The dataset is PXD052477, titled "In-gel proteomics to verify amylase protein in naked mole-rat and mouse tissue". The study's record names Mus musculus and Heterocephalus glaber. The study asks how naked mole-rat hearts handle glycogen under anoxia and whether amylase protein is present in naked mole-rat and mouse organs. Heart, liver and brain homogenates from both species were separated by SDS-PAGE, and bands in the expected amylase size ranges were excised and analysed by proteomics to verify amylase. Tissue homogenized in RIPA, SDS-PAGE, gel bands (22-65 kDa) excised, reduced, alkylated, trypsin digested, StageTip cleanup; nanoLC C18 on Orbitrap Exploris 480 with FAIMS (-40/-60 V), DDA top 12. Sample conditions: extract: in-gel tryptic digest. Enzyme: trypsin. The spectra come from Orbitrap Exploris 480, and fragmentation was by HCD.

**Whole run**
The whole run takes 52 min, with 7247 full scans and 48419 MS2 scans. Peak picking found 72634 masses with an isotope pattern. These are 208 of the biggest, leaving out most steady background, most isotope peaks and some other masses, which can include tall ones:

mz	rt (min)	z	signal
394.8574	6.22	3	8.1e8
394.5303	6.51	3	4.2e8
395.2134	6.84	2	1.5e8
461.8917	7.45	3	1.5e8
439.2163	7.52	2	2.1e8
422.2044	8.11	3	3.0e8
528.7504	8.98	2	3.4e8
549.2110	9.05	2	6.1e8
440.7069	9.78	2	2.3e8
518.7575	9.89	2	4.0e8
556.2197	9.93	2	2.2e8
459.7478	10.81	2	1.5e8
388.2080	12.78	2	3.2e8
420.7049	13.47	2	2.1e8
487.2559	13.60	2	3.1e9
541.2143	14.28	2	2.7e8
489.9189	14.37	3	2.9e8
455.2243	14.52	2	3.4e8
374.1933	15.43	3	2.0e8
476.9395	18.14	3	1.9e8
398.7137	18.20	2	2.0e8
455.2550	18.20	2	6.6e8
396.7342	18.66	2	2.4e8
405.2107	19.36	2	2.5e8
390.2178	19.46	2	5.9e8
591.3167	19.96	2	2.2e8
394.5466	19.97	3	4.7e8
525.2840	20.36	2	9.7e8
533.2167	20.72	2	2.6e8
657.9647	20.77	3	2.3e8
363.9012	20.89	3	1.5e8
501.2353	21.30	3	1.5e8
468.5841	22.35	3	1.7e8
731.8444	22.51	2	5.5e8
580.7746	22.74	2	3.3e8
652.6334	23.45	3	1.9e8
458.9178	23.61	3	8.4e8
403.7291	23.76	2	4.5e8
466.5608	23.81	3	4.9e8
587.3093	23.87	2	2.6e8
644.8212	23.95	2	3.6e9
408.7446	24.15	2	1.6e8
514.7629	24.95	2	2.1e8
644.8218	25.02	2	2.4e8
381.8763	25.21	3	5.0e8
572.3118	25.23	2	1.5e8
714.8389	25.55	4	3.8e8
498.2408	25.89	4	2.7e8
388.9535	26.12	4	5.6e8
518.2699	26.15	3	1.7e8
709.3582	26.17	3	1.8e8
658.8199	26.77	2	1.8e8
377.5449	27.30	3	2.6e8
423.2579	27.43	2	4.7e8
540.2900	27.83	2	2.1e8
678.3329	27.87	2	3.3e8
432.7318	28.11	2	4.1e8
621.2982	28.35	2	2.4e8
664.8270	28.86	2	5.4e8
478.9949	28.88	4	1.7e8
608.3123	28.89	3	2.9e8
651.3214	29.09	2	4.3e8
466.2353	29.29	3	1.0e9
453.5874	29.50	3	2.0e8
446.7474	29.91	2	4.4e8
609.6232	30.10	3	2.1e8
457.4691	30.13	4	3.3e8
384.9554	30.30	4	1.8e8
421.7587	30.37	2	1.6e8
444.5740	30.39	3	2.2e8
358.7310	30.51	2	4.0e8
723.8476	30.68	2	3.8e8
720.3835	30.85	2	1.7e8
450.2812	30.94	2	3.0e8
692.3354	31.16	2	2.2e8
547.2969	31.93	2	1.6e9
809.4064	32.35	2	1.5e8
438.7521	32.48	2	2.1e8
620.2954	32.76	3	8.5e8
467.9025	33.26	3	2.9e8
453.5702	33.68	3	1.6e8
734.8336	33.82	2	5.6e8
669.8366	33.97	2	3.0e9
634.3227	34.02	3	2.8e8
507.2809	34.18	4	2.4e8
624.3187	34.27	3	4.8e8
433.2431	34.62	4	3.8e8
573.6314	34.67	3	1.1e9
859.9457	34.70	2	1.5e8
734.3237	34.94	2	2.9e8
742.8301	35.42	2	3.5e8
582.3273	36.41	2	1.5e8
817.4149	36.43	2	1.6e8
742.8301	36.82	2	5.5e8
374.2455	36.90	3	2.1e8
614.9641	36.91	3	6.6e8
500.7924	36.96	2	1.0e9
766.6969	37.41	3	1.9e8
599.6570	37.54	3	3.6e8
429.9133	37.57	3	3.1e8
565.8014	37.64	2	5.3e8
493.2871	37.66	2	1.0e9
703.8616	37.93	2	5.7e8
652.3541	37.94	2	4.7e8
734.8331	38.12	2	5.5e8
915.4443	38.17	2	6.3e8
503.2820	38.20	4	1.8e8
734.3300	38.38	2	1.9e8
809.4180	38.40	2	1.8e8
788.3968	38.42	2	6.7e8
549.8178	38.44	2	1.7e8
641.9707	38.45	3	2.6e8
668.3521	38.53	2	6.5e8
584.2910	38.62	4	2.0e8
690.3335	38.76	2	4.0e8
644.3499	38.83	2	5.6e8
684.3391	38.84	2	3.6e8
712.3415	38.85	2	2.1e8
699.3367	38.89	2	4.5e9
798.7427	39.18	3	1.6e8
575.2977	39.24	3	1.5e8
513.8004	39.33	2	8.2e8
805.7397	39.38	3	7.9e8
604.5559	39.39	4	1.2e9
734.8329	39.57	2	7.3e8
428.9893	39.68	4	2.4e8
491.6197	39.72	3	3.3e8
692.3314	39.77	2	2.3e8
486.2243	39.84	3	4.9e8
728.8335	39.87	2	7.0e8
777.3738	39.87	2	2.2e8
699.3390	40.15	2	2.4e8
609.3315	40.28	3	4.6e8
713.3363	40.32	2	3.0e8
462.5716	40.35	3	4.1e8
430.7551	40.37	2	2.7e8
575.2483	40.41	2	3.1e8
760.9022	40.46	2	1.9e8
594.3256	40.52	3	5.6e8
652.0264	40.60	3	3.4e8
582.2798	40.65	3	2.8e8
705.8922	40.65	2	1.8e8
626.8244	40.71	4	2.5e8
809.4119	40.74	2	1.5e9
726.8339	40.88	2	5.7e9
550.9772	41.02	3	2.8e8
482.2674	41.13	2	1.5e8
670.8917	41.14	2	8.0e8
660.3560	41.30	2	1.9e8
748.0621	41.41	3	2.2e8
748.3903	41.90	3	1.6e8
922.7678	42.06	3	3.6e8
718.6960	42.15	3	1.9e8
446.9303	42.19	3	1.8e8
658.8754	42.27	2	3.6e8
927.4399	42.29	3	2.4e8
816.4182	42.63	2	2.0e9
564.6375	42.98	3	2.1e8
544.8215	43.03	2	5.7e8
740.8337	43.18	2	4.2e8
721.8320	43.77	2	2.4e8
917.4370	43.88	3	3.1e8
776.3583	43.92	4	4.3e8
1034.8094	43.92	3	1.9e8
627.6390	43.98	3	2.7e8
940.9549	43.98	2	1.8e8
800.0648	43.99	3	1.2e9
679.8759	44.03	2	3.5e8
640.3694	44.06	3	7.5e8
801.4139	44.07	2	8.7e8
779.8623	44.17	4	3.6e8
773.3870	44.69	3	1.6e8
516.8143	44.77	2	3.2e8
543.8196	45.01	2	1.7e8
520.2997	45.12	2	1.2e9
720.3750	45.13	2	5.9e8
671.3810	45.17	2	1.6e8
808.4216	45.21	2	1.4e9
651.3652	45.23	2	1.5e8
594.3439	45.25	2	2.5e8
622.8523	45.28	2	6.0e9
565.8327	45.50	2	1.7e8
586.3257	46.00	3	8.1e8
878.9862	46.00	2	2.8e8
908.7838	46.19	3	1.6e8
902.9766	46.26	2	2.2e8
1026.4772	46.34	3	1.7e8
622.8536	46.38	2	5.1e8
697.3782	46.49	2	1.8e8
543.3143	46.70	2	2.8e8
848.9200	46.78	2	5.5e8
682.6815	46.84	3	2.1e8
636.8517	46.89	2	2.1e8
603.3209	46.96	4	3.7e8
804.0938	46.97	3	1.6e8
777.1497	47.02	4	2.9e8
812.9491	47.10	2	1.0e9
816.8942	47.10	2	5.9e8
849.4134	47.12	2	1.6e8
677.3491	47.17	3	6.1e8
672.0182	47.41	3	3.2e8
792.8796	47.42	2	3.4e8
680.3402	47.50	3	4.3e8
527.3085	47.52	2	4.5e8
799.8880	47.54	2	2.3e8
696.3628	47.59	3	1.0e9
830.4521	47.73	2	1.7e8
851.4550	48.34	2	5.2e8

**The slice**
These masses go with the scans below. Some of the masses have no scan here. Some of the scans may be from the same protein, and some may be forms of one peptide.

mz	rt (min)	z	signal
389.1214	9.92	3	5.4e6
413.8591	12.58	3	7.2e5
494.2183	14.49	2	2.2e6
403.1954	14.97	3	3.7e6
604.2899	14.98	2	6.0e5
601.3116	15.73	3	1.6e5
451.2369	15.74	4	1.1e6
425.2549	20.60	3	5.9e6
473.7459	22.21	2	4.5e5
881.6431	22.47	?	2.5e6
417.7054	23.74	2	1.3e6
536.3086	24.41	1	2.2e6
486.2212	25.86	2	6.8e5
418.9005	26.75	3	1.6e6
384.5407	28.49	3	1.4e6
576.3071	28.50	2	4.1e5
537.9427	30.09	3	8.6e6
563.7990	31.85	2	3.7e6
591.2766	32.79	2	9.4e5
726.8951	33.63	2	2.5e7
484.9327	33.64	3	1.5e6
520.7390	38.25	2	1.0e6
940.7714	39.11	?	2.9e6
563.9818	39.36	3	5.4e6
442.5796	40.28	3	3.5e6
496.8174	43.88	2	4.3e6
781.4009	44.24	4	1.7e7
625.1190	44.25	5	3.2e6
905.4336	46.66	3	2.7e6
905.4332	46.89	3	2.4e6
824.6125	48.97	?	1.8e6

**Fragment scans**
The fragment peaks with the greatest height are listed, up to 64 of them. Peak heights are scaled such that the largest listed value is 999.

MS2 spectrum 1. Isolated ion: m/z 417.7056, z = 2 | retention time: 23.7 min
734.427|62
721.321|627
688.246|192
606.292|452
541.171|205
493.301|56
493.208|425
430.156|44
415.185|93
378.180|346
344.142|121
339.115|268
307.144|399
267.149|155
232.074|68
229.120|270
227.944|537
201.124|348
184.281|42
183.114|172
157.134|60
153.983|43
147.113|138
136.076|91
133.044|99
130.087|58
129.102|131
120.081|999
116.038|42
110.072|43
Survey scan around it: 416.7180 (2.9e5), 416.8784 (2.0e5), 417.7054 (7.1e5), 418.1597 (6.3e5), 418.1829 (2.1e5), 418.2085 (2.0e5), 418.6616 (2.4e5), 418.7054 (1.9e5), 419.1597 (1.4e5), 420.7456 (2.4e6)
Possible peptides:
1. LDLDAC[+57.0215]K (99%)
Ion assignments: y6 721.321 | y5 606.292 | y4 493.208 | y2 307.144 | a2 201.124 | y3 378.180 | b2 229.120 | y1 147.113 | y1-H2O 129.102 | immonium C(cam) 133.044 | DLDA internal 415.185 | AC[+57.0215] internal 232.074 | y1-NH3 130.087

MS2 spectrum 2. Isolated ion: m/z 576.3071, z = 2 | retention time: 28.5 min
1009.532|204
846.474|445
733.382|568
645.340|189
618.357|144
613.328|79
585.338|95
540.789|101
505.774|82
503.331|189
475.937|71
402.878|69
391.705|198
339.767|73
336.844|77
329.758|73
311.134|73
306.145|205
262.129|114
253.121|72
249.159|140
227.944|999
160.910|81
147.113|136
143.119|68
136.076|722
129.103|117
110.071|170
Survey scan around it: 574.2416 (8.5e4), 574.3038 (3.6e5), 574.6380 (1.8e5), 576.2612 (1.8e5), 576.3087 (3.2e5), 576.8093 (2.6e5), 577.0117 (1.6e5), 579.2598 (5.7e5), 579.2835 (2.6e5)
Possible peptides:
1. AAYLDDLRSK (99%)
Ion assignments: immonium Y 136.076 | y6 733.382 | y7 846.474 | b3 306.145 | y8 1009.532 | y4 503.331 | y5 618.357 | y1 147.113 | y1-H2O 129.103 | y9++ 540.789

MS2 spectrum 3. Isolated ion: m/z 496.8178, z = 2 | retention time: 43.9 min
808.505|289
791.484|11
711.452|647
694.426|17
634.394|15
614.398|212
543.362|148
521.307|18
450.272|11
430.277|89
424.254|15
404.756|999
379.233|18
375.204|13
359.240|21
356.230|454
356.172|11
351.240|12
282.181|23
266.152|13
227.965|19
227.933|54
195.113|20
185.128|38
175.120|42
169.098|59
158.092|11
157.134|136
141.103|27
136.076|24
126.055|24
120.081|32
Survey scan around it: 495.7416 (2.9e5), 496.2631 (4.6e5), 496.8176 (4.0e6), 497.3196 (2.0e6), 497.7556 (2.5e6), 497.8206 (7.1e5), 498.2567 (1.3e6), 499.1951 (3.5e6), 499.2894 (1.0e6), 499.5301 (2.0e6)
Possible peptides:
1. ALPPALAALR (99%)
Ion assignments: y8++ 404.756 | y7 711.452 | y7++ 356.230 | y8 808.505 | y6 614.398 | y5 543.362 | a2 157.134 | y4 430.277 | PA internal 169.098 | y1 175.120 | b2 185.128 | PA-CO internal 141.103 | b3 282.181 | y3 359.240 | PP internal 195.113 | b4 379.233 | PPALAA internal 521.307 | y7-NH3 694.426 | PALAA internal 424.254 | b7 634.394 | PPA internal 266.152 | a4 351.240 | b5 450.272 | y1-NH3 158.092 | y8-NH3 791.484

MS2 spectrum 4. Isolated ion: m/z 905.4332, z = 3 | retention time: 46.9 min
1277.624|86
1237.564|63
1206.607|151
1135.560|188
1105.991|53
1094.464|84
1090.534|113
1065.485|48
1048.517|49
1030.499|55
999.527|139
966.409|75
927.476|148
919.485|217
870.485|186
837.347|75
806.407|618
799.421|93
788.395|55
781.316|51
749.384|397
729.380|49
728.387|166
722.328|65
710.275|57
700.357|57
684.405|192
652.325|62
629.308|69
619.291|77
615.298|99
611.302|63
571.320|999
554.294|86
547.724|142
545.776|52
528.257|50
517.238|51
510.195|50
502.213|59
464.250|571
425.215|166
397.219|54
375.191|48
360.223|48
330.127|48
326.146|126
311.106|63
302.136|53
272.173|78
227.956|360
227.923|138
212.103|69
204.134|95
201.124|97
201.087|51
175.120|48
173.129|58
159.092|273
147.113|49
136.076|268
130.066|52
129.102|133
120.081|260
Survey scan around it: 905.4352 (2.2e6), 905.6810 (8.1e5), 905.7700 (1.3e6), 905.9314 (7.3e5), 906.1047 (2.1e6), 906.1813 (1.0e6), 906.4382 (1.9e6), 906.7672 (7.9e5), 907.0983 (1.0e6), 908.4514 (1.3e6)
Possible peptides:
1. VTN[+0.9840]GELLAQYM[+15.9949]AEAASELGPSTPYGK (95%)
Ion assignments: y8 806.407 | y4 464.250 | y7 749.384 | immonium Y 136.076 | y9 919.485 | y11 1135.560 | b7 728.387 | y12 1206.607 | b9 927.476 | y1-H2O 129.102 | b10 1090.534 | b6 615.298 | b2 201.124 | y2 204.134 | b8 799.421 | y13 1277.624 | YM[+15.9949] internal 311.106 | b11 1237.564 | y6 652.325 | b5 502.213 | a2 173.129 | y8-H2O 788.395 | AE internal 201.087 | y10 1048.517 | y1 147.113 | y7++ 375.191

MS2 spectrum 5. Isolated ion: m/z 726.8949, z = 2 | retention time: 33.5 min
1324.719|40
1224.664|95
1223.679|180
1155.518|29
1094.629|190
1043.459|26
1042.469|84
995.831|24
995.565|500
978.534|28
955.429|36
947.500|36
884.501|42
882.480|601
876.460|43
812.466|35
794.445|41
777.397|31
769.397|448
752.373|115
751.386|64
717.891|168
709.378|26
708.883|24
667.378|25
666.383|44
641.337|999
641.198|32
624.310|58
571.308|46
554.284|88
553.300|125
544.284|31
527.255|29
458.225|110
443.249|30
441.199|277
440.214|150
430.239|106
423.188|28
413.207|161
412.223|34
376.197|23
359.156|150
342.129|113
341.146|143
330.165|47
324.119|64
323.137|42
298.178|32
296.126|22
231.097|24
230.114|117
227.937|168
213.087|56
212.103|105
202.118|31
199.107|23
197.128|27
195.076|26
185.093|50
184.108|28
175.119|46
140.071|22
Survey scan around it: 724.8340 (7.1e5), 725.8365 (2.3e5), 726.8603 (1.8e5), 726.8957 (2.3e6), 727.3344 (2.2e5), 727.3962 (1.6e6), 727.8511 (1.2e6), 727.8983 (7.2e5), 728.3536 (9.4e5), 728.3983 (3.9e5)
Possible peptides:
1. QTEVLLQPNPSAR (99%)
Ion assignments: y6 641.337 | y8 882.480 | y9 995.565 | y7 769.397 | b4-NH3 441.199 | y10 1094.629 | y11 1223.679 | precursor-H2O++ 717.891 | b3 359.156 | b4-H2O 440.214 | b3-H2O 341.146 | b5-H2O 553.300 | b2 230.114 | y7-NH3 752.373 | b3-NH3 342.129 | b4 458.225 | y4 430.239 | b2-H2O 212.103 | b5-NH3 554.284 | y7-H2O 751.386 | y6-NH3 624.310 | b2-NH3 213.087 | PS internal 185.093 | TEV internal 330.165 | b5 571.308 | y1 175.119 | b6-H2O 666.383 | b7-H2O 794.445 | y12 1324.719 | y5 544.284 | a2 202.118 | TEVL internal 443.249 | y5-NH3 527.255 | y9-NH3 978.534 | TE internal 231.097 | y7-H2O++ 376.197

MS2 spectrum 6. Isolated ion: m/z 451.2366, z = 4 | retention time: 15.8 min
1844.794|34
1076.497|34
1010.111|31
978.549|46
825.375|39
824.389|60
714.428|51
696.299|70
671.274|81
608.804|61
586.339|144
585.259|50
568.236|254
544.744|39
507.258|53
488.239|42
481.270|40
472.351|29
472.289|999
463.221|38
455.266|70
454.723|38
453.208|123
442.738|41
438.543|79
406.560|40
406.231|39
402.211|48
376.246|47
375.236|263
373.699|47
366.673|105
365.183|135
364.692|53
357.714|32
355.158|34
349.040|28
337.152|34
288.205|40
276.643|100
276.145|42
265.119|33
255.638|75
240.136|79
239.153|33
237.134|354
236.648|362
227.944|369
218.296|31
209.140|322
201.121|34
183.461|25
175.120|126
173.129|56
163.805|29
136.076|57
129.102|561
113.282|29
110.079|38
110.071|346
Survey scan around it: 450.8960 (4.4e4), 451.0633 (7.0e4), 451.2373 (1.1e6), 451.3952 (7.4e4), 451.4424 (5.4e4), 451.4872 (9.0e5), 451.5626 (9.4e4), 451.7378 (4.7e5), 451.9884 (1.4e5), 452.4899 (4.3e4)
Possible peptides:
1. HVTDDQKTYKNPSLR (99%)
Ion assignments: y4 472.289 | y4++ 236.648 | b2 237.134 | immonium H 110.071 | a2 209.140 | y3 375.236 | b5 568.236 | y5 586.339 | y1 175.120 | b4 453.208 | b6 696.299 | y4-NH3 455.266 | b10++ 608.804 | b7 824.389 | immonium Y 136.076 | TYKN internal 507.258 | y6 714.428 | y8 978.549 | y2 288.205 | b9++ 544.744 | b8++ 463.221 | TY internal 265.119 | y6++ 357.714

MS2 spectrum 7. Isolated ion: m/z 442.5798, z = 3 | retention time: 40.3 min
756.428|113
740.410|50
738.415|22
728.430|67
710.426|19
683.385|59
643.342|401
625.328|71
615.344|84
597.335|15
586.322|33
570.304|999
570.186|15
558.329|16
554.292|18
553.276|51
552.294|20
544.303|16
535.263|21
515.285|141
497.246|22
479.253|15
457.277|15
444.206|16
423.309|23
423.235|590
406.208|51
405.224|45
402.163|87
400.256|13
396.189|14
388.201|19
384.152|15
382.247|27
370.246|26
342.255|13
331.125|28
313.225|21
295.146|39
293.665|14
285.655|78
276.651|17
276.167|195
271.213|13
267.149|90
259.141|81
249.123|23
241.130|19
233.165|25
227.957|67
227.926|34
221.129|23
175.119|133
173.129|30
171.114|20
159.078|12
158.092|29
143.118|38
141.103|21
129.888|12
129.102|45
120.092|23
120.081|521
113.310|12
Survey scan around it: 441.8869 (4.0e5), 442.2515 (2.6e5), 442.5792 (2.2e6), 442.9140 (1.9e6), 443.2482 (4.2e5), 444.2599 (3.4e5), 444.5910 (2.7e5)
Possible peptides:
1. KLASDAGIFFTR (99%)
Ion assignments: y4 570.304 | y3 423.235 | immonium F 120.081 | b7 643.342 | y2 276.167 | b5 515.285 | y1 175.119 | b8 756.428 | FF-CO internal 267.149 | a7 615.344 | y2-NH3 259.141 | y4++ 285.655 | b7-H2O 625.328 | a8 728.430 | y5 683.385 | y4-NH3 553.276 | y3-NH3 406.208 | y6 740.410 | y3-H2O 405.224 | FF internal 295.146 | GI-CO internal 143.118 | b6 586.322 | y1-NH3 158.092 | SDAG internal 331.125 | b4-H2O 382.247 | FT internal 249.123 | FT-CO internal 221.129 | b8-H2O 738.415 | b3 313.225 | y4-H2O 552.294 | GI internal 171.114 | y4-H2O++ 276.651 | a6 558.329 | b6++ 293.665 | b4 400.256 | AS internal 159.078

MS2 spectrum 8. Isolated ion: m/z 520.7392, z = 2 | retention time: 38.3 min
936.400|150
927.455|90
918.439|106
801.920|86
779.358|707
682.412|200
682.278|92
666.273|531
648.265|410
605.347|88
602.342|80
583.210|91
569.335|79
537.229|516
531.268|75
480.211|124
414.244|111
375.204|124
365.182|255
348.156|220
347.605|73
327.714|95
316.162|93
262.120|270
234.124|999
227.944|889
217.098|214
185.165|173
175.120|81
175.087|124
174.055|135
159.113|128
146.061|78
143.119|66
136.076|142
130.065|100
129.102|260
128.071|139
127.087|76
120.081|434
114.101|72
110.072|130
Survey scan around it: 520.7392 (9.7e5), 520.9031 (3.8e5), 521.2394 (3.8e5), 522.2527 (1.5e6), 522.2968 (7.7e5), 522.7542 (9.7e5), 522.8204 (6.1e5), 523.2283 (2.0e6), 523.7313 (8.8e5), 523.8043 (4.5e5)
Possible peptides:
1. NFLEGDW[+31.9898]K (90%)
Ion assignments: a2 234.124 | y6 779.358 | y5 666.273 | y4 537.229 | immonium F 120.081 | y5-H2O 648.265 | b2 262.120 | y1-H2O 129.102 | y2 365.182 | y2-NH3 348.156 | b3 375.204 | y3 480.211

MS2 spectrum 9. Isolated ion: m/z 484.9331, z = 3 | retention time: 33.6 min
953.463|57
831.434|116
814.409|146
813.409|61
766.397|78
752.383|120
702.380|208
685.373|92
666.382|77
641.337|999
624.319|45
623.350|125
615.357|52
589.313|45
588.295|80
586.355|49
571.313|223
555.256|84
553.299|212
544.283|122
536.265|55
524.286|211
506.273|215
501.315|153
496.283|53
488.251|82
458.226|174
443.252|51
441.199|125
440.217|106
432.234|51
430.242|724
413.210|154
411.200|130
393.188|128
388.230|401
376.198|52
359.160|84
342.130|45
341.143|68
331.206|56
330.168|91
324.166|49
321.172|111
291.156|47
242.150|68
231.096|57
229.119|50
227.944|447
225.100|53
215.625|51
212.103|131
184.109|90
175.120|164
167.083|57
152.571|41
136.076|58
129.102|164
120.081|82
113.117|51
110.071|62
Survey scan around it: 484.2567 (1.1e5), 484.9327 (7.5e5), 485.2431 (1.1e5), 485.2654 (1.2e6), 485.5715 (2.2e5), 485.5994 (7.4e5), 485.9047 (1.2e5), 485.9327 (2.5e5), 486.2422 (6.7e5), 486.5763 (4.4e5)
The same neutral mass as scan 5, in a different charge state and at about the same time. Recurring here: scan 5's b3, b4, b5, y1, y4, y5 and y6.
Possible peptides:
1. QTEVLLQPNPSAR (99%)
Ion assignments: y6 641.337 | y4 430.242 | b5 571.313 | b5-H2O 553.299 | b4 458.226 | y1 175.120 | y4-NH3 413.210 | b2-H2O 212.103 | b4-NH3 441.199 | y5 544.283 | y7-NH3 752.383 | y6++ 321.172 | b4-H2O 440.217 | TEV internal 330.168 | b3 359.160 | b6-H2O 666.382 | b3-H2O 341.143 | LQ internal 242.150 | y7-H2O++ 376.198 | y4++ 215.625 | TEVL internal 443.252 | EV internal 229.119 | y6-NH3 624.319 | b3-NH3 342.130

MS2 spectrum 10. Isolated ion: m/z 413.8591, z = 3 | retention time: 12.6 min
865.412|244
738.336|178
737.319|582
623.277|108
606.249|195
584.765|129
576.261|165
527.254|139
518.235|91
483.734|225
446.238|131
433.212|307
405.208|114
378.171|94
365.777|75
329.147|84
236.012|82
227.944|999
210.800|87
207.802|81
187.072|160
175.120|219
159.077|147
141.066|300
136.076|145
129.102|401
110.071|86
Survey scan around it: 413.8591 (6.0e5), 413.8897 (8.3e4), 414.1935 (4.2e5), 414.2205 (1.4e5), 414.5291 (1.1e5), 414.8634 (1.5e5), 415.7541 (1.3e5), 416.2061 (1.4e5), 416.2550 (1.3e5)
Possible peptides:
1. ADSTKNW[+31.9898]TER (90%)
Ion assignments: y5 737.319 | y6++ 433.212 | y6 865.412 | y7++ 483.734 | y1 175.120 | y4-NH3 606.249 | b2 187.072 | a2 159.077 | y8++ 527.254 | y9++ 584.765 | y3 405.208 | y4 623.277

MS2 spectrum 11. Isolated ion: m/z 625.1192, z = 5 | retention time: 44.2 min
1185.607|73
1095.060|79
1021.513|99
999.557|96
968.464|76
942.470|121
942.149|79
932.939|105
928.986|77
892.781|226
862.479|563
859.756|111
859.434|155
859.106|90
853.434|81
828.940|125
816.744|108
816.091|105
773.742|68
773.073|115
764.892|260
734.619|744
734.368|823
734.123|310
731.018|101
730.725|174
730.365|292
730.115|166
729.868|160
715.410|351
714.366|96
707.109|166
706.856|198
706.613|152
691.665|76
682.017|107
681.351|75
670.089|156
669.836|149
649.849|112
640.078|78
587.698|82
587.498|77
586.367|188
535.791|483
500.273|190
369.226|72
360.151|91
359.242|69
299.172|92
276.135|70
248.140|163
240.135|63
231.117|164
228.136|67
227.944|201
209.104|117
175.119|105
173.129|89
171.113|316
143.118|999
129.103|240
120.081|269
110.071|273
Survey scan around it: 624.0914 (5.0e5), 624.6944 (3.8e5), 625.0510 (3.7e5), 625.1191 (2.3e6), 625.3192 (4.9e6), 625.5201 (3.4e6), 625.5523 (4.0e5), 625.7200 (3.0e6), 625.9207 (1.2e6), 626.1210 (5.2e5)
Possible peptides:
1. AVQFTEEKFGQAEKTELDAHFENLLAR (99%)
Ion assignments: a2 143.118 | y7 862.479 | y9++ 535.791 | y6 715.410 | b2 171.113 | y19+++ 730.365 | immonium H 110.071 | immonium F 120.081 | y13++ 764.892 | y23+++ 892.781 | y8++ 500.273 | y5 586.367 | QF-CO internal 248.140 | y22+++ isotope 859.434 | y14++ 828.940 | AH internal 209.104 | y20+++ 773.073 | y11++ 649.849 | y1 175.119 | y21+++ 816.091 | y18++ 1021.513 | y12++ 714.366 | b3 299.172 | y22+++ 859.106 | y19++ 1095.060 | y16++ 928.986 | y18+++ 681.351 | y10 1185.607 | QF internal 276.135 | y3 359.242 | VQ internal 228.136

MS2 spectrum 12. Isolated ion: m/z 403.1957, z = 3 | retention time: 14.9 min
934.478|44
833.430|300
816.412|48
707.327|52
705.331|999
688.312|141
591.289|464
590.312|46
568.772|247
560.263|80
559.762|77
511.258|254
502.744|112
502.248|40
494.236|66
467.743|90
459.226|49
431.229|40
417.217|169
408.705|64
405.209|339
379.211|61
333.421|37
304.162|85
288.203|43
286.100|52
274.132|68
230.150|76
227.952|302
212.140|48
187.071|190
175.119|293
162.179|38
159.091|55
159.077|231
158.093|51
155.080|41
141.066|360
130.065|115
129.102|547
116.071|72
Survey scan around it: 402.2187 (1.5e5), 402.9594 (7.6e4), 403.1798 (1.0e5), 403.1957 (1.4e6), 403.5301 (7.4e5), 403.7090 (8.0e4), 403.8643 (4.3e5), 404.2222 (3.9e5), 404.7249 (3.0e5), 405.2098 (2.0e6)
Relative to scan 10, this peptide measures about 31.99 Da lighter. The peaks in common include that scan's b2, y1 and y3. Moved by the same mass, divided by the ion's charge: that scan's y4 to 591.289, y5 to 705.331, y6 to 833.430, y6++ to 417.217, y7++ to 467.743.
Possible peptides:
1. ADSTKNWTER (99%)
Ion assignments: y5 705.331 | y4 591.289 | y3 405.209 | y6 833.430 | y1 175.119 | y8++ 511.258 | y9++ 568.772 | a2 159.077 | b2 187.071 | y6++ 417.217 | y5-NH3 688.312 | y8-NH3++ 502.744 | y7++ 467.743 | y2 304.162 | y9-NH3++ 560.263 | y9-H2O++ 559.762 | TK internal 230.150 | y6-NH3++ 408.705 | immonium W 159.091 | y1-NH3 158.093 | y7-NH3++ 459.226 | TK-H2O internal 212.140 | y7 934.478 | y8-H2O++ 502.248 | STKN internal 431.229

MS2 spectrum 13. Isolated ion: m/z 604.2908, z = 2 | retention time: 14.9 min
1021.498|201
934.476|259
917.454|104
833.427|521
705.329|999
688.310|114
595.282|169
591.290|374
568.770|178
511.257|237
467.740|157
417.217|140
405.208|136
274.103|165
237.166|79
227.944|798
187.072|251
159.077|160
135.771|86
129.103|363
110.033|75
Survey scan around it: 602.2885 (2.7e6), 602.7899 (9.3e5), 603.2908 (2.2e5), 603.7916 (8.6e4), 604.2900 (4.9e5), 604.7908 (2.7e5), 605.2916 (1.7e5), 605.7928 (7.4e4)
The same neutral mass as scan 12, at another charge and at about the same time. Shared peaks include that scan's y4, y5, y6, y6++, y7, y7++, y8++ and y9++.
Possible peptides:
1. ADSTKNWTER (99%)
Ion assignments: y5 705.329 | y6 833.427 | y4 591.290 | y7 934.476 | b2 187.072 | y8++ 511.257 | y8 1021.498 | y9++ 568.770 | precursor-H2O++ 595.282 | b3 274.103 | a2 159.077 | y7++ 467.740 | y6++ 417.217 | y3 405.208 | y5-NH3 688.310 | y7-NH3 917.454

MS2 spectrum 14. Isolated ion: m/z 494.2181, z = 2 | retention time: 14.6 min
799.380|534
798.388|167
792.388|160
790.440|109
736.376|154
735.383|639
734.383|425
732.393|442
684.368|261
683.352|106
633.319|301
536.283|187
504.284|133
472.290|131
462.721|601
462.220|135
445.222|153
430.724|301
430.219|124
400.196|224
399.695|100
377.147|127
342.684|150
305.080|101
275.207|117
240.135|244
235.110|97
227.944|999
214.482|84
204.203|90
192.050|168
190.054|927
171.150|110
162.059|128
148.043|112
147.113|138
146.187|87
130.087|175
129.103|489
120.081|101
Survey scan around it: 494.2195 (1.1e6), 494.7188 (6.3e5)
Possible peptides:
1. [+42.0106]-M[+15.9949]DFNM[+15.9949]KK (99%)
Ion assignments: b1 190.054 | y1-H2O 129.103 | y6-CH4SO 734.383 | y4 536.283 | y1-NH3 130.087 | y6 798.388 | y1 147.113 | precursor-CH4SO++ 462.220 | y4-CH4SO 472.290 | a1 162.059 | DFN internal 377.147 | y2 275.207 | y5 683.352 | b2 305.080 | immonium F 120.081 | y6++ 399.695

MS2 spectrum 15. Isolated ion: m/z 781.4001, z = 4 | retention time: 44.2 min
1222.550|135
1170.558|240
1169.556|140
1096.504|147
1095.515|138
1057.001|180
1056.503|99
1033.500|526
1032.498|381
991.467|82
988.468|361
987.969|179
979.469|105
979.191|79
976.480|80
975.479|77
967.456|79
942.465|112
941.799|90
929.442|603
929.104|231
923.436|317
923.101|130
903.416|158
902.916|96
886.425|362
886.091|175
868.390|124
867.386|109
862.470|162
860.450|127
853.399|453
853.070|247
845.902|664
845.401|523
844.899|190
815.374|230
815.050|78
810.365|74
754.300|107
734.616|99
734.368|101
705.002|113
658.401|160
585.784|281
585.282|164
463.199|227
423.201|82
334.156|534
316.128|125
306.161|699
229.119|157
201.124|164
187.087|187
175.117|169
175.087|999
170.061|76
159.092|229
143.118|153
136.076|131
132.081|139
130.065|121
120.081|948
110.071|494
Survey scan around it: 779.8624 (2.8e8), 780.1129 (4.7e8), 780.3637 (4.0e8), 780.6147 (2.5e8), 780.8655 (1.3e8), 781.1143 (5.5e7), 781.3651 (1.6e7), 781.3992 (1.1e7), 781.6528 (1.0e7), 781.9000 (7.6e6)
Possible peptides: unassigned

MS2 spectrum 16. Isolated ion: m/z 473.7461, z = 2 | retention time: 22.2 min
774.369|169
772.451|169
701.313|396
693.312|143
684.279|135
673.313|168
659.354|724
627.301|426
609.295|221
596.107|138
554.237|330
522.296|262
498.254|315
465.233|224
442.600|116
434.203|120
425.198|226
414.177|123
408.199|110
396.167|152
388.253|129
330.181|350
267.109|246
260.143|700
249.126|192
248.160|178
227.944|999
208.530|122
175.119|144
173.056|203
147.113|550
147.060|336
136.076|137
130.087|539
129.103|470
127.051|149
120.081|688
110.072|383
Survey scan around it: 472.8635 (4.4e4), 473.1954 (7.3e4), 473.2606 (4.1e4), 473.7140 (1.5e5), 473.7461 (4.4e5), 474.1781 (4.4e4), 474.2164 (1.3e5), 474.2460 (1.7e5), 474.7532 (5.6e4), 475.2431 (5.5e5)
Possible peptides:
1. C[+71.0371]LHEFVK (75%)
2. something unlisted (25%)
Ion assignments: y5 659.354 | a2 260.143 | immonium F 120.081 | y1 147.113 | y1-NH3 130.087 | y1-H2O 129.103 | b5 701.313 | immonium H 110.072 | y5++ 330.181 | a1 147.060 | b4 554.237 | y4 522.296 | HE internal 267.109 | b3 425.198 | precursor-NH3++ 465.233 | a5 673.313 | HEF-H2O internal 396.167 | HEF internal 414.177

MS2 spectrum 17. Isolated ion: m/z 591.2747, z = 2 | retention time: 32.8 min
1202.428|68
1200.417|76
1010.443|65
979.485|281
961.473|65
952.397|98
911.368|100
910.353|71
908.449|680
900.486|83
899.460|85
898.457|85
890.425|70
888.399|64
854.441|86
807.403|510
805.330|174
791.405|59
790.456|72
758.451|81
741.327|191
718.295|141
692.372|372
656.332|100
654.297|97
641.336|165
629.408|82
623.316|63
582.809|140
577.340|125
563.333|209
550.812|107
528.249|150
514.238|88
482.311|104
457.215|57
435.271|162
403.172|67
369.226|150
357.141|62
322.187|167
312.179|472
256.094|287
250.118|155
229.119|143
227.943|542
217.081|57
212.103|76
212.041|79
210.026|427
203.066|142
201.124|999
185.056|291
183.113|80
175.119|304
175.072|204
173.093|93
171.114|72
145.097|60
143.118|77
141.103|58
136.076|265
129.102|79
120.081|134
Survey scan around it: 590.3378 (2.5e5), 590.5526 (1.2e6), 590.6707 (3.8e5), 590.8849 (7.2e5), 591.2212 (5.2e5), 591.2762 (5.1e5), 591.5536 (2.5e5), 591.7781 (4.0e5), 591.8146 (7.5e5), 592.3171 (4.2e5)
Possible peptides:
1. DSATDEQLFR (99%)
Ion assignments: y7 908.449 | y6 807.403 | y5 692.372 | y1 175.119 | b2-H2O 185.056 | b3-H2O 256.094 | y8 979.485 | y4 563.333 | a2 175.072 | y2 322.187 | y3 435.271 | b2 203.066 | immonium F 120.081 | y8-H2O 961.473 | b4-H2O 357.141

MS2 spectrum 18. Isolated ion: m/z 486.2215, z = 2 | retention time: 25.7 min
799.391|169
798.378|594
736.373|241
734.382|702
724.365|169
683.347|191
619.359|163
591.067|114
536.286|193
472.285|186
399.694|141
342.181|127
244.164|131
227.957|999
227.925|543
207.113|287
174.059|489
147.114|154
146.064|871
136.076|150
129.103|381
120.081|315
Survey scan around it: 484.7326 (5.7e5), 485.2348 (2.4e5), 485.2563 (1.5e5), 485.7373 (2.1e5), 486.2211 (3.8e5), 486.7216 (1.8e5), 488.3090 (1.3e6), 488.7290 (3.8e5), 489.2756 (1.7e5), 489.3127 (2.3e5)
Relative to scan 14, the neutral mass is about 15.99 Da lighter. Recurring here: that scan's y1, y4, y5, y6 and y6++. Moved by the same mass: scan 14's b1 to 174.059.
Possible peptides:
1. [+42.0106]-MDFNM[+15.9949]KK (98%)
Ion assignments: a1 146.064 | y6-CH4SO 734.382 | y6 798.378 | b1 174.059 | y1-H2O 129.103 | immonium F 120.081 | y4 536.286 | y5 683.347 | y4-CH4SO 472.285 | y5-CH4SO 619.359 | y1 147.114 | y6++ 399.694 | y5++ 342.181

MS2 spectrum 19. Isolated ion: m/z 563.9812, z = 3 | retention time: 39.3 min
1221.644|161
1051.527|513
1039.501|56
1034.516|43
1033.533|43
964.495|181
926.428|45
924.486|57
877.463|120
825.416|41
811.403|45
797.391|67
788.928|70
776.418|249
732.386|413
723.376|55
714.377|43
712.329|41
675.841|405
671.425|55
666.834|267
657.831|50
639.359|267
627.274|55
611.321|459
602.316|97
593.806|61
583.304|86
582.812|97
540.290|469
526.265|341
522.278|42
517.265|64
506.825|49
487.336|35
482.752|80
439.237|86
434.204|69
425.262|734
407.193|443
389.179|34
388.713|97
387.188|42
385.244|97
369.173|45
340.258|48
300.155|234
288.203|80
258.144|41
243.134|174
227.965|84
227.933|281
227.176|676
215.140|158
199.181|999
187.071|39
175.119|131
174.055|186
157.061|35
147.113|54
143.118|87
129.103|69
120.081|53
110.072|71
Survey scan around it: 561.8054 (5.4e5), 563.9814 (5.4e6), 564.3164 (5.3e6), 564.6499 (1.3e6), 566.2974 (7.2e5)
Possible peptides:
1. LLLEGISSTHVN[+0.9840]HLR (99%)
Ion assignments: a2 199.181 | y3 425.262 | b2 227.176 | y9 1051.527 | y4 540.290 | y11++ 611.321 | y13++ 732.386 | y12++ 675.841 | y9++ 526.265 | y12-H2O++ 666.834 | y5 639.359 | y6 776.418 | LEG internal 300.155 | y8 964.495 | LE internal 243.134 | y11 1221.644 | LE-CO internal 215.140 | y1 175.119 | y7 877.463 | y11-H2O++ 602.316 | y10++ 582.812 | y6++ 388.713 | y7++ 439.237 | y2 288.203 | y8++ 482.752 | immonium H 110.072 | y14++ 788.928 | y9-H2O++ 517.265 | y13-H2O++ 723.376 | b3 340.258 | y4-H2O 522.278 | EGIS internal 387.188 | GIS internal 258.144 | EG internal 187.071

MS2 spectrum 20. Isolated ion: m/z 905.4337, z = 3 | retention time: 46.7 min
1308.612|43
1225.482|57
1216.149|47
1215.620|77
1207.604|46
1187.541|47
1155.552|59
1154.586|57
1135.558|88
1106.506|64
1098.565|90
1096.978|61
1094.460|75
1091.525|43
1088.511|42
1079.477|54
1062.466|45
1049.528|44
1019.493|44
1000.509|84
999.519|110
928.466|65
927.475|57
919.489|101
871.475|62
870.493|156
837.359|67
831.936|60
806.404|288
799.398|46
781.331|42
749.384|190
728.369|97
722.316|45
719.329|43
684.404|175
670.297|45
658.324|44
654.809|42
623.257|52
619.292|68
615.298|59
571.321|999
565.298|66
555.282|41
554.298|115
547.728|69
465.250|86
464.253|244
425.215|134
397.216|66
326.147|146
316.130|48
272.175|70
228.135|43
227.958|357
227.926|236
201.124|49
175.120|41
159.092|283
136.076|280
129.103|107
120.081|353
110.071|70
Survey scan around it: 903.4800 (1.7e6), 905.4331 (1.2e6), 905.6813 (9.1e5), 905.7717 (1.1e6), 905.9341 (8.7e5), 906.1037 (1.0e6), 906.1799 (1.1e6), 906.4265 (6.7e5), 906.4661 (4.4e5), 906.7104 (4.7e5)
Same precursor as scan 4 and at about the same time. Shared peaks include that scan's b2, b6, b9, y4, y7, y8, y9 and y11.
Possible peptides:
1. VTN[+0.9840]GELLAQYM[+15.9949]AEAASELGPSTPYGK (85%)
2. something unlisted (15%)
Ion assignments: y8 806.404 | immonium Y 136.076 | y4 464.253 | y7 749.384 | y1-H2O 129.103 | y9 919.489 | y11 1135.558 | y5 565.298 | b6 615.298 | b9 927.475 | b2 201.124 | b12 1308.612

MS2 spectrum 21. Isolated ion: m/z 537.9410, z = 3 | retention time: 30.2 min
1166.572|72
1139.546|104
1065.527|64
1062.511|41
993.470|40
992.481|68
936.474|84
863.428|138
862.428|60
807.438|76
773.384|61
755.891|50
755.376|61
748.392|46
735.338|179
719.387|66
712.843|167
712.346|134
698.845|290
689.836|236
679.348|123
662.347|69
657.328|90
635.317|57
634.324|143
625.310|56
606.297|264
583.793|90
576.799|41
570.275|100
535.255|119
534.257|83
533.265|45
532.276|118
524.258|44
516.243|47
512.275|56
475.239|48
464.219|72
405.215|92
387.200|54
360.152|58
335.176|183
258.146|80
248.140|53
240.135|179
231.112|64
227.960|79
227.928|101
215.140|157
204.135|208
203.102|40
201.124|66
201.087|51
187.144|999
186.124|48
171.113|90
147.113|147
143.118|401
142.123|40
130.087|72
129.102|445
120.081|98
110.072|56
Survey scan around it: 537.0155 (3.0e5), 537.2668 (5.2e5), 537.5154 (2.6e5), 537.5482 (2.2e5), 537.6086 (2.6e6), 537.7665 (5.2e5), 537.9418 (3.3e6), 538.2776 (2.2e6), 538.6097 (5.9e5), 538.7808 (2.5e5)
Possible peptides:
1. AVQFTEEKFGQAEK (99%)
Ion assignments: y1-H2O 129.102 | a2 143.118 | y12-NH3++ 712.843 | y1 147.113 | y12-H2O++ 712.346 | y6 679.348 | y5 532.276 | immonium F 120.081 | EKF internal 405.215 | y10++ 583.793 | b2 171.113 | y11++ 657.328 | y8 936.474 | EEKF internal 534.257 | y2-H2O 258.146 | y7 807.438 | y10 1166.572 | y1-NH3 130.087 | y9 1065.527 | y9++ 533.265 | y9-H2O++ 524.258 | b9-H2O 1062.511
Likely co-fragmented peptide: TIEKFEKEAAEMGK (3+, m/z 537.61): y2 204.135 | b2 215.140 | y3 335.176 | y4 464.219 | y5 535.255 | y6 606.297 | y7 735.338 | b6 748.392 | y8 863.428 | y9 992.481 | y10 1139.546

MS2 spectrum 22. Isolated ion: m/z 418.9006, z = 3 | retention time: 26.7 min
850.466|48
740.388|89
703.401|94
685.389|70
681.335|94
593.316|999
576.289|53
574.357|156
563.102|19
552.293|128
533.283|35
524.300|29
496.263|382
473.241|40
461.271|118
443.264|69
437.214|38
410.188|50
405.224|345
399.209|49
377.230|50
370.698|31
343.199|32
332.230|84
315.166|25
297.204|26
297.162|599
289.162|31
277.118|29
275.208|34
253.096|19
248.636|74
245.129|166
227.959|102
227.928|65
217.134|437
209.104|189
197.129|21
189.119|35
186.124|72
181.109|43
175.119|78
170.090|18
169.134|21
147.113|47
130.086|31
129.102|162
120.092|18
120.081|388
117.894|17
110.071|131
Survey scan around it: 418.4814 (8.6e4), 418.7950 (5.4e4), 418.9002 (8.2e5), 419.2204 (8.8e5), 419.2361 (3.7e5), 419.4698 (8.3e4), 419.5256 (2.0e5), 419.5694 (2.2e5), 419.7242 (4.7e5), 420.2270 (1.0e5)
Possible peptides:
1. HAPVFELEGKK (99%)
Ion assignments: immonium F 120.081 | b4 405.224 | b2 209.104 | y1-H2O 129.102 | y5 574.357 | immonium H 110.071 | b5 552.293 | y4 461.271 | y6 703.401 | b6 681.335 | y3 332.230 | y6-H2O 685.389 | y4-H2O 443.264 | a4 377.230 | y7 850.466 | y1 147.113 | a2 181.109 | PVFE internal 473.241 | y2 275.208 | y6-H2O++ 343.199 | y1-NH3 130.086 | a5 524.300 | EGK internal 315.166

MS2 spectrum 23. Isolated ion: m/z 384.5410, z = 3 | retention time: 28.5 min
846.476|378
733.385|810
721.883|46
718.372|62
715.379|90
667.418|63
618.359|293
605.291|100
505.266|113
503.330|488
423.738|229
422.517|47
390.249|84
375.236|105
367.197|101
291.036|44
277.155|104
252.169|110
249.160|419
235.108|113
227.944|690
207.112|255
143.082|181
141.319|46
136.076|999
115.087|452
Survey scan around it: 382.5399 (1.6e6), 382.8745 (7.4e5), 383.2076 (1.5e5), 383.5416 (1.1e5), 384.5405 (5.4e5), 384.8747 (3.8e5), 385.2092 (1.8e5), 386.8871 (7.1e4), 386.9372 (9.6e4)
Same neutral mass as scan 2, in a different charge state and at about the same time. Recurring here: that scan's y4, y5, y6 and y7.
Possible peptides:
1. AAYLDDLRSK (99%)
Ion assignments: immonium Y 136.076 | y6 733.385 | y4 503.330 | a2 115.087 | YL-CO internal 249.160 | y7 846.476 | y5 618.359 | AY-CO internal 207.112 | y7++ 423.738 | b2 143.082 | AY internal 235.108 | y8++ 505.266 | y4++ 252.169 | YL internal 277.155 | y6++ 367.197 | y6-H2O 715.379 | y3 390.249

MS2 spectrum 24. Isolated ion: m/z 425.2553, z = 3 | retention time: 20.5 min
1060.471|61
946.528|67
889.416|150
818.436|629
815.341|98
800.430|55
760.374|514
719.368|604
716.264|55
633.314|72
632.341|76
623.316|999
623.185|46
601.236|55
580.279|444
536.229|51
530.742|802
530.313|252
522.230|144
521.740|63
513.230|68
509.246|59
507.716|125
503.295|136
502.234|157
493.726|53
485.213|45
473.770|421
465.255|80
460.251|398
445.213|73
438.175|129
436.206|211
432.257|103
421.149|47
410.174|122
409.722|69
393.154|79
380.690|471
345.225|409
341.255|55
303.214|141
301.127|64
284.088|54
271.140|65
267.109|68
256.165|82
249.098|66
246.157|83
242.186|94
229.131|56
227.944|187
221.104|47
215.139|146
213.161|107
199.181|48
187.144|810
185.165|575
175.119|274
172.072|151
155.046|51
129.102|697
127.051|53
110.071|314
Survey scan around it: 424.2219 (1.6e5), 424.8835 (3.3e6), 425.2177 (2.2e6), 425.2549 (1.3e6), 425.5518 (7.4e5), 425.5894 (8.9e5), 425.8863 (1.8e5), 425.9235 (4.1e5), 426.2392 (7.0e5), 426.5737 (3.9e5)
Possible peptides:
1. TLIKVSEAEKR (50%)
2. TLLKVSEAEKR (50%)
Ion assignments, taking the likeliest candidate: a2 187.144 | y7 818.436 | y6 719.368 | y8++ 473.770 | y1 175.119 | y9++ 530.313 | b2 215.139 | y2 303.214 | y4 503.295 | y3 432.257 | y8-NH3++ 465.255 | y5 632.341 | y7++ 409.722 | y8 946.528 | y7-H2O 800.430 | IKV internal 341.255

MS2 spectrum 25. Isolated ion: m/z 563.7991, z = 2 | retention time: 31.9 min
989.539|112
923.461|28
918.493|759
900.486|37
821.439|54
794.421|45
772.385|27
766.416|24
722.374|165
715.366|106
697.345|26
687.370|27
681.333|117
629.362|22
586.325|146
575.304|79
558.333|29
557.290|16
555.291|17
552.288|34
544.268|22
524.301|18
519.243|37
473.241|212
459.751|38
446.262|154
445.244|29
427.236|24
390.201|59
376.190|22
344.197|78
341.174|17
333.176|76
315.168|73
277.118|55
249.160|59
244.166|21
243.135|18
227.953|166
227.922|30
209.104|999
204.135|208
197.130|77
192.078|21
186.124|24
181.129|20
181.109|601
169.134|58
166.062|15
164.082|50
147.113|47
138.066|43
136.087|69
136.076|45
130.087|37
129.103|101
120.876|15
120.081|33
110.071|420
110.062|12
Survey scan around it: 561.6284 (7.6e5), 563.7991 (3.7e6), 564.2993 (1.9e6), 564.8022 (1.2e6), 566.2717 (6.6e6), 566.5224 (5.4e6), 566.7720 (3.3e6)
Relative to scan 22, the neutral mass is about 128.10 Da lighter. Recurring here: that scan's b2, b5, b6 and y1. Shifted by that mass: scan 22's y3 to 204.135 (y2 here), y4 to 333.176 (y3 here), y5 to 446.262 (y4 here), y6 to 575.304 (y5 here), y7 to 722.374 (y6 here).
Possible peptides:
1. HAPVFELEGK (99%)
Ion assignments: b2 209.104 | y8 918.493 | a2 181.109 | immonium H 110.071 | PVFE internal 473.241 | y2 204.135 | y6 722.374 | y4 446.262 | PVFEL internal 586.325 | b6 681.333 | y9 989.539 | PVFELE internal 715.366 | y1-H2O 129.103 | y5 575.304 | PVF internal 344.197 | PV internal 197.130 | y3 333.176 | y3-H2O 315.168 | FEL internal 390.201 | PV-CO internal 169.134 | FE internal 277.118 | y7 821.439 | y1 147.113 | b7 794.421 | y8++ 459.751 | y8-H2O 900.486 | FELE internal 519.243 | y1-NH3 130.087 | b5 552.288 | immonium F 120.081 | b8 923.461 | y2-H2O 186.124 | VFE internal 376.190 | a5 524.301 | EL internal 243.135 | b6++ 341.174 | precursor-NH3++ 555.291 | y5-H2O 557.290

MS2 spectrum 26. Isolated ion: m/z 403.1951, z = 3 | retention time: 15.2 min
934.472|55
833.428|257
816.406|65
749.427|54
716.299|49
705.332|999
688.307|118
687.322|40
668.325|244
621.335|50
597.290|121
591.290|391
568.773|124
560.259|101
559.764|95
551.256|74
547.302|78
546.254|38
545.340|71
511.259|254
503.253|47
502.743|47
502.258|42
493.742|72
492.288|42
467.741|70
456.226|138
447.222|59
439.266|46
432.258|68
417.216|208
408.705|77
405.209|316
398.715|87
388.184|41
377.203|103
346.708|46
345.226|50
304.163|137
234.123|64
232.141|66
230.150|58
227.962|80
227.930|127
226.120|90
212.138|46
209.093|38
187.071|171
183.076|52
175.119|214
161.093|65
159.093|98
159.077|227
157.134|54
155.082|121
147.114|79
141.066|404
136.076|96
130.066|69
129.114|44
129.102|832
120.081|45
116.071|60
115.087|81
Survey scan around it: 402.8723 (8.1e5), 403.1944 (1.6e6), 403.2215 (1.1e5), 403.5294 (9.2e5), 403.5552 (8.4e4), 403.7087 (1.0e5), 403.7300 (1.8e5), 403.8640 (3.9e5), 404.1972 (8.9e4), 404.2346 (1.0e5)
Same precursor as scan 12 and at about the same time. The peaks in common include scan 12's y4, y5, y6, y6++, y7, y7++, y8++ and y9++.
Possible peptides:
1. ADSTKNWTER (99%)
Ion assignments: y5 705.332 | y4 591.290 | y3 405.209 | y6 833.428 | y8++ 511.259 | a2 159.077 | y1 175.119 | y6++ 417.216 | b2 187.071 | y2 304.163 | y9++ 568.773 | y5-NH3 688.307 | y9-NH3++ 560.259 | immonium W 159.093 | y9-H2O++ 559.764 | y6-NH3++ 408.705 | y7++ 467.741 | y6-NH3 816.406 | TK internal 230.150 | y7 934.472 | y8-NH3++ 502.743 | TK-H2O internal 212.138 | immonium R 129.114 | y8-H2O++ 502.258 | y3-NH3 388.184 | y5-H2O 687.322

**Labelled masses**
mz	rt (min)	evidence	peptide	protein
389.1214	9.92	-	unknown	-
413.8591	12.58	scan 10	ADSTKNW[+31.9898]TER	Sh3glb2
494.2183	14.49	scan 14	[+42.0106]-M[+15.9949]DFNM[+15.9949]KK	Sh3glb2
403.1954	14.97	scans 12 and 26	ADSTKNWTER	Sh3glb2
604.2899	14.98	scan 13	ADSTKNWTER	Sh3glb2
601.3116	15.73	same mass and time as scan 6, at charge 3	HVTDDQKTYKNPSLR	Cap2
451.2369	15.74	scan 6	HVTDDQKTYKNPSLR	Cap2
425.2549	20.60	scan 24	TLIKVSEAEKR (I or L uncertain)	Sh3glb2
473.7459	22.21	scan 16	C[+71.0371]LHEFVK (uncertain)	Sh3glb2, if the peptide is right
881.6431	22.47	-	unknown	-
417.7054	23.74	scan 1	LDLDAC[+57.0215]K	Sh3glb2
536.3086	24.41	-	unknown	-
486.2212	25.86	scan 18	[+42.0106]-MDFNM[+15.9949]KK	Sh3glb2
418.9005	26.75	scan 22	HAPVFELEGKK	Cap2
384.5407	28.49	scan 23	AAYLDDLRSK	Rabggta
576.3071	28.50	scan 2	AAYLDDLRSK	Rabggta
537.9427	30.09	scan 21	AVQFTEEKFGQAEK	Sh3glb2
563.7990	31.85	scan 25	HAPVFELEGK	Cap2
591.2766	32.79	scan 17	DSATDEQLFR	Rabggta
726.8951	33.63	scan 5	QTEVLLQPNPSAR	Sh3glb2
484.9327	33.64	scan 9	QTEVLLQPNPSAR	Sh3glb2
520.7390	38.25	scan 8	NFLEGDW[+31.9898]K	Sh3glb2
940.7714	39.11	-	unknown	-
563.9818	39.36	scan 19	LLLEGISSTHVN[+0.9840]HLR	Sh3glb2
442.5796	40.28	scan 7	KLASDAGIFFTR	Sh3glb2
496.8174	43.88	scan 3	ALPPALAALR	Rabggta
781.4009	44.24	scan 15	unknown	-
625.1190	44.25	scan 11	AVQFTEEKFGQAEKTELDAHFENLLAR	Sh3glb2
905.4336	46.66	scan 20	VTN[+0.9840]GELLAQYM[+15.9949]AEAASELGPSTPYGK	Sh3glb2
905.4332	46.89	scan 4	VTN[+0.9840]GELLAQYM[+15.9949]AEAASELGPSTPYGK	Sh3glb2
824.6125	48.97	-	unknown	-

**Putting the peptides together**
- Scans 1, 4, 5, 7, 8, 9, 10, 11, 12, 13, 14, 18, 19, 20, 21, 24 and 26: 11 peptides of Endophilin-B2 (Sh3glb2, Q8R3V5, Mus musculus). These scans cover residues 1-55, 59-71, 88-124, 146-153, 167-173 and 237-251 of its 400 residues. Scan 16 may belong here too.
- Scans 2, 3, 17 and 23: 3 peptides of Geranylgeranyl transferase type-2 subunit alpha (Rabggta, Q9JHK4, Mus musculus). These scans cover residues 344-353, 419-428 and 477-486 of its 567 residues.
- Scans 6, 22 and 25: 3 peptides of Adenylyl cyclase-associated protein (Cap2, A0AAX6PBB4, Heterocephalus glaber). These scans cover residues 279-293 and 320-330 of its 476 residues.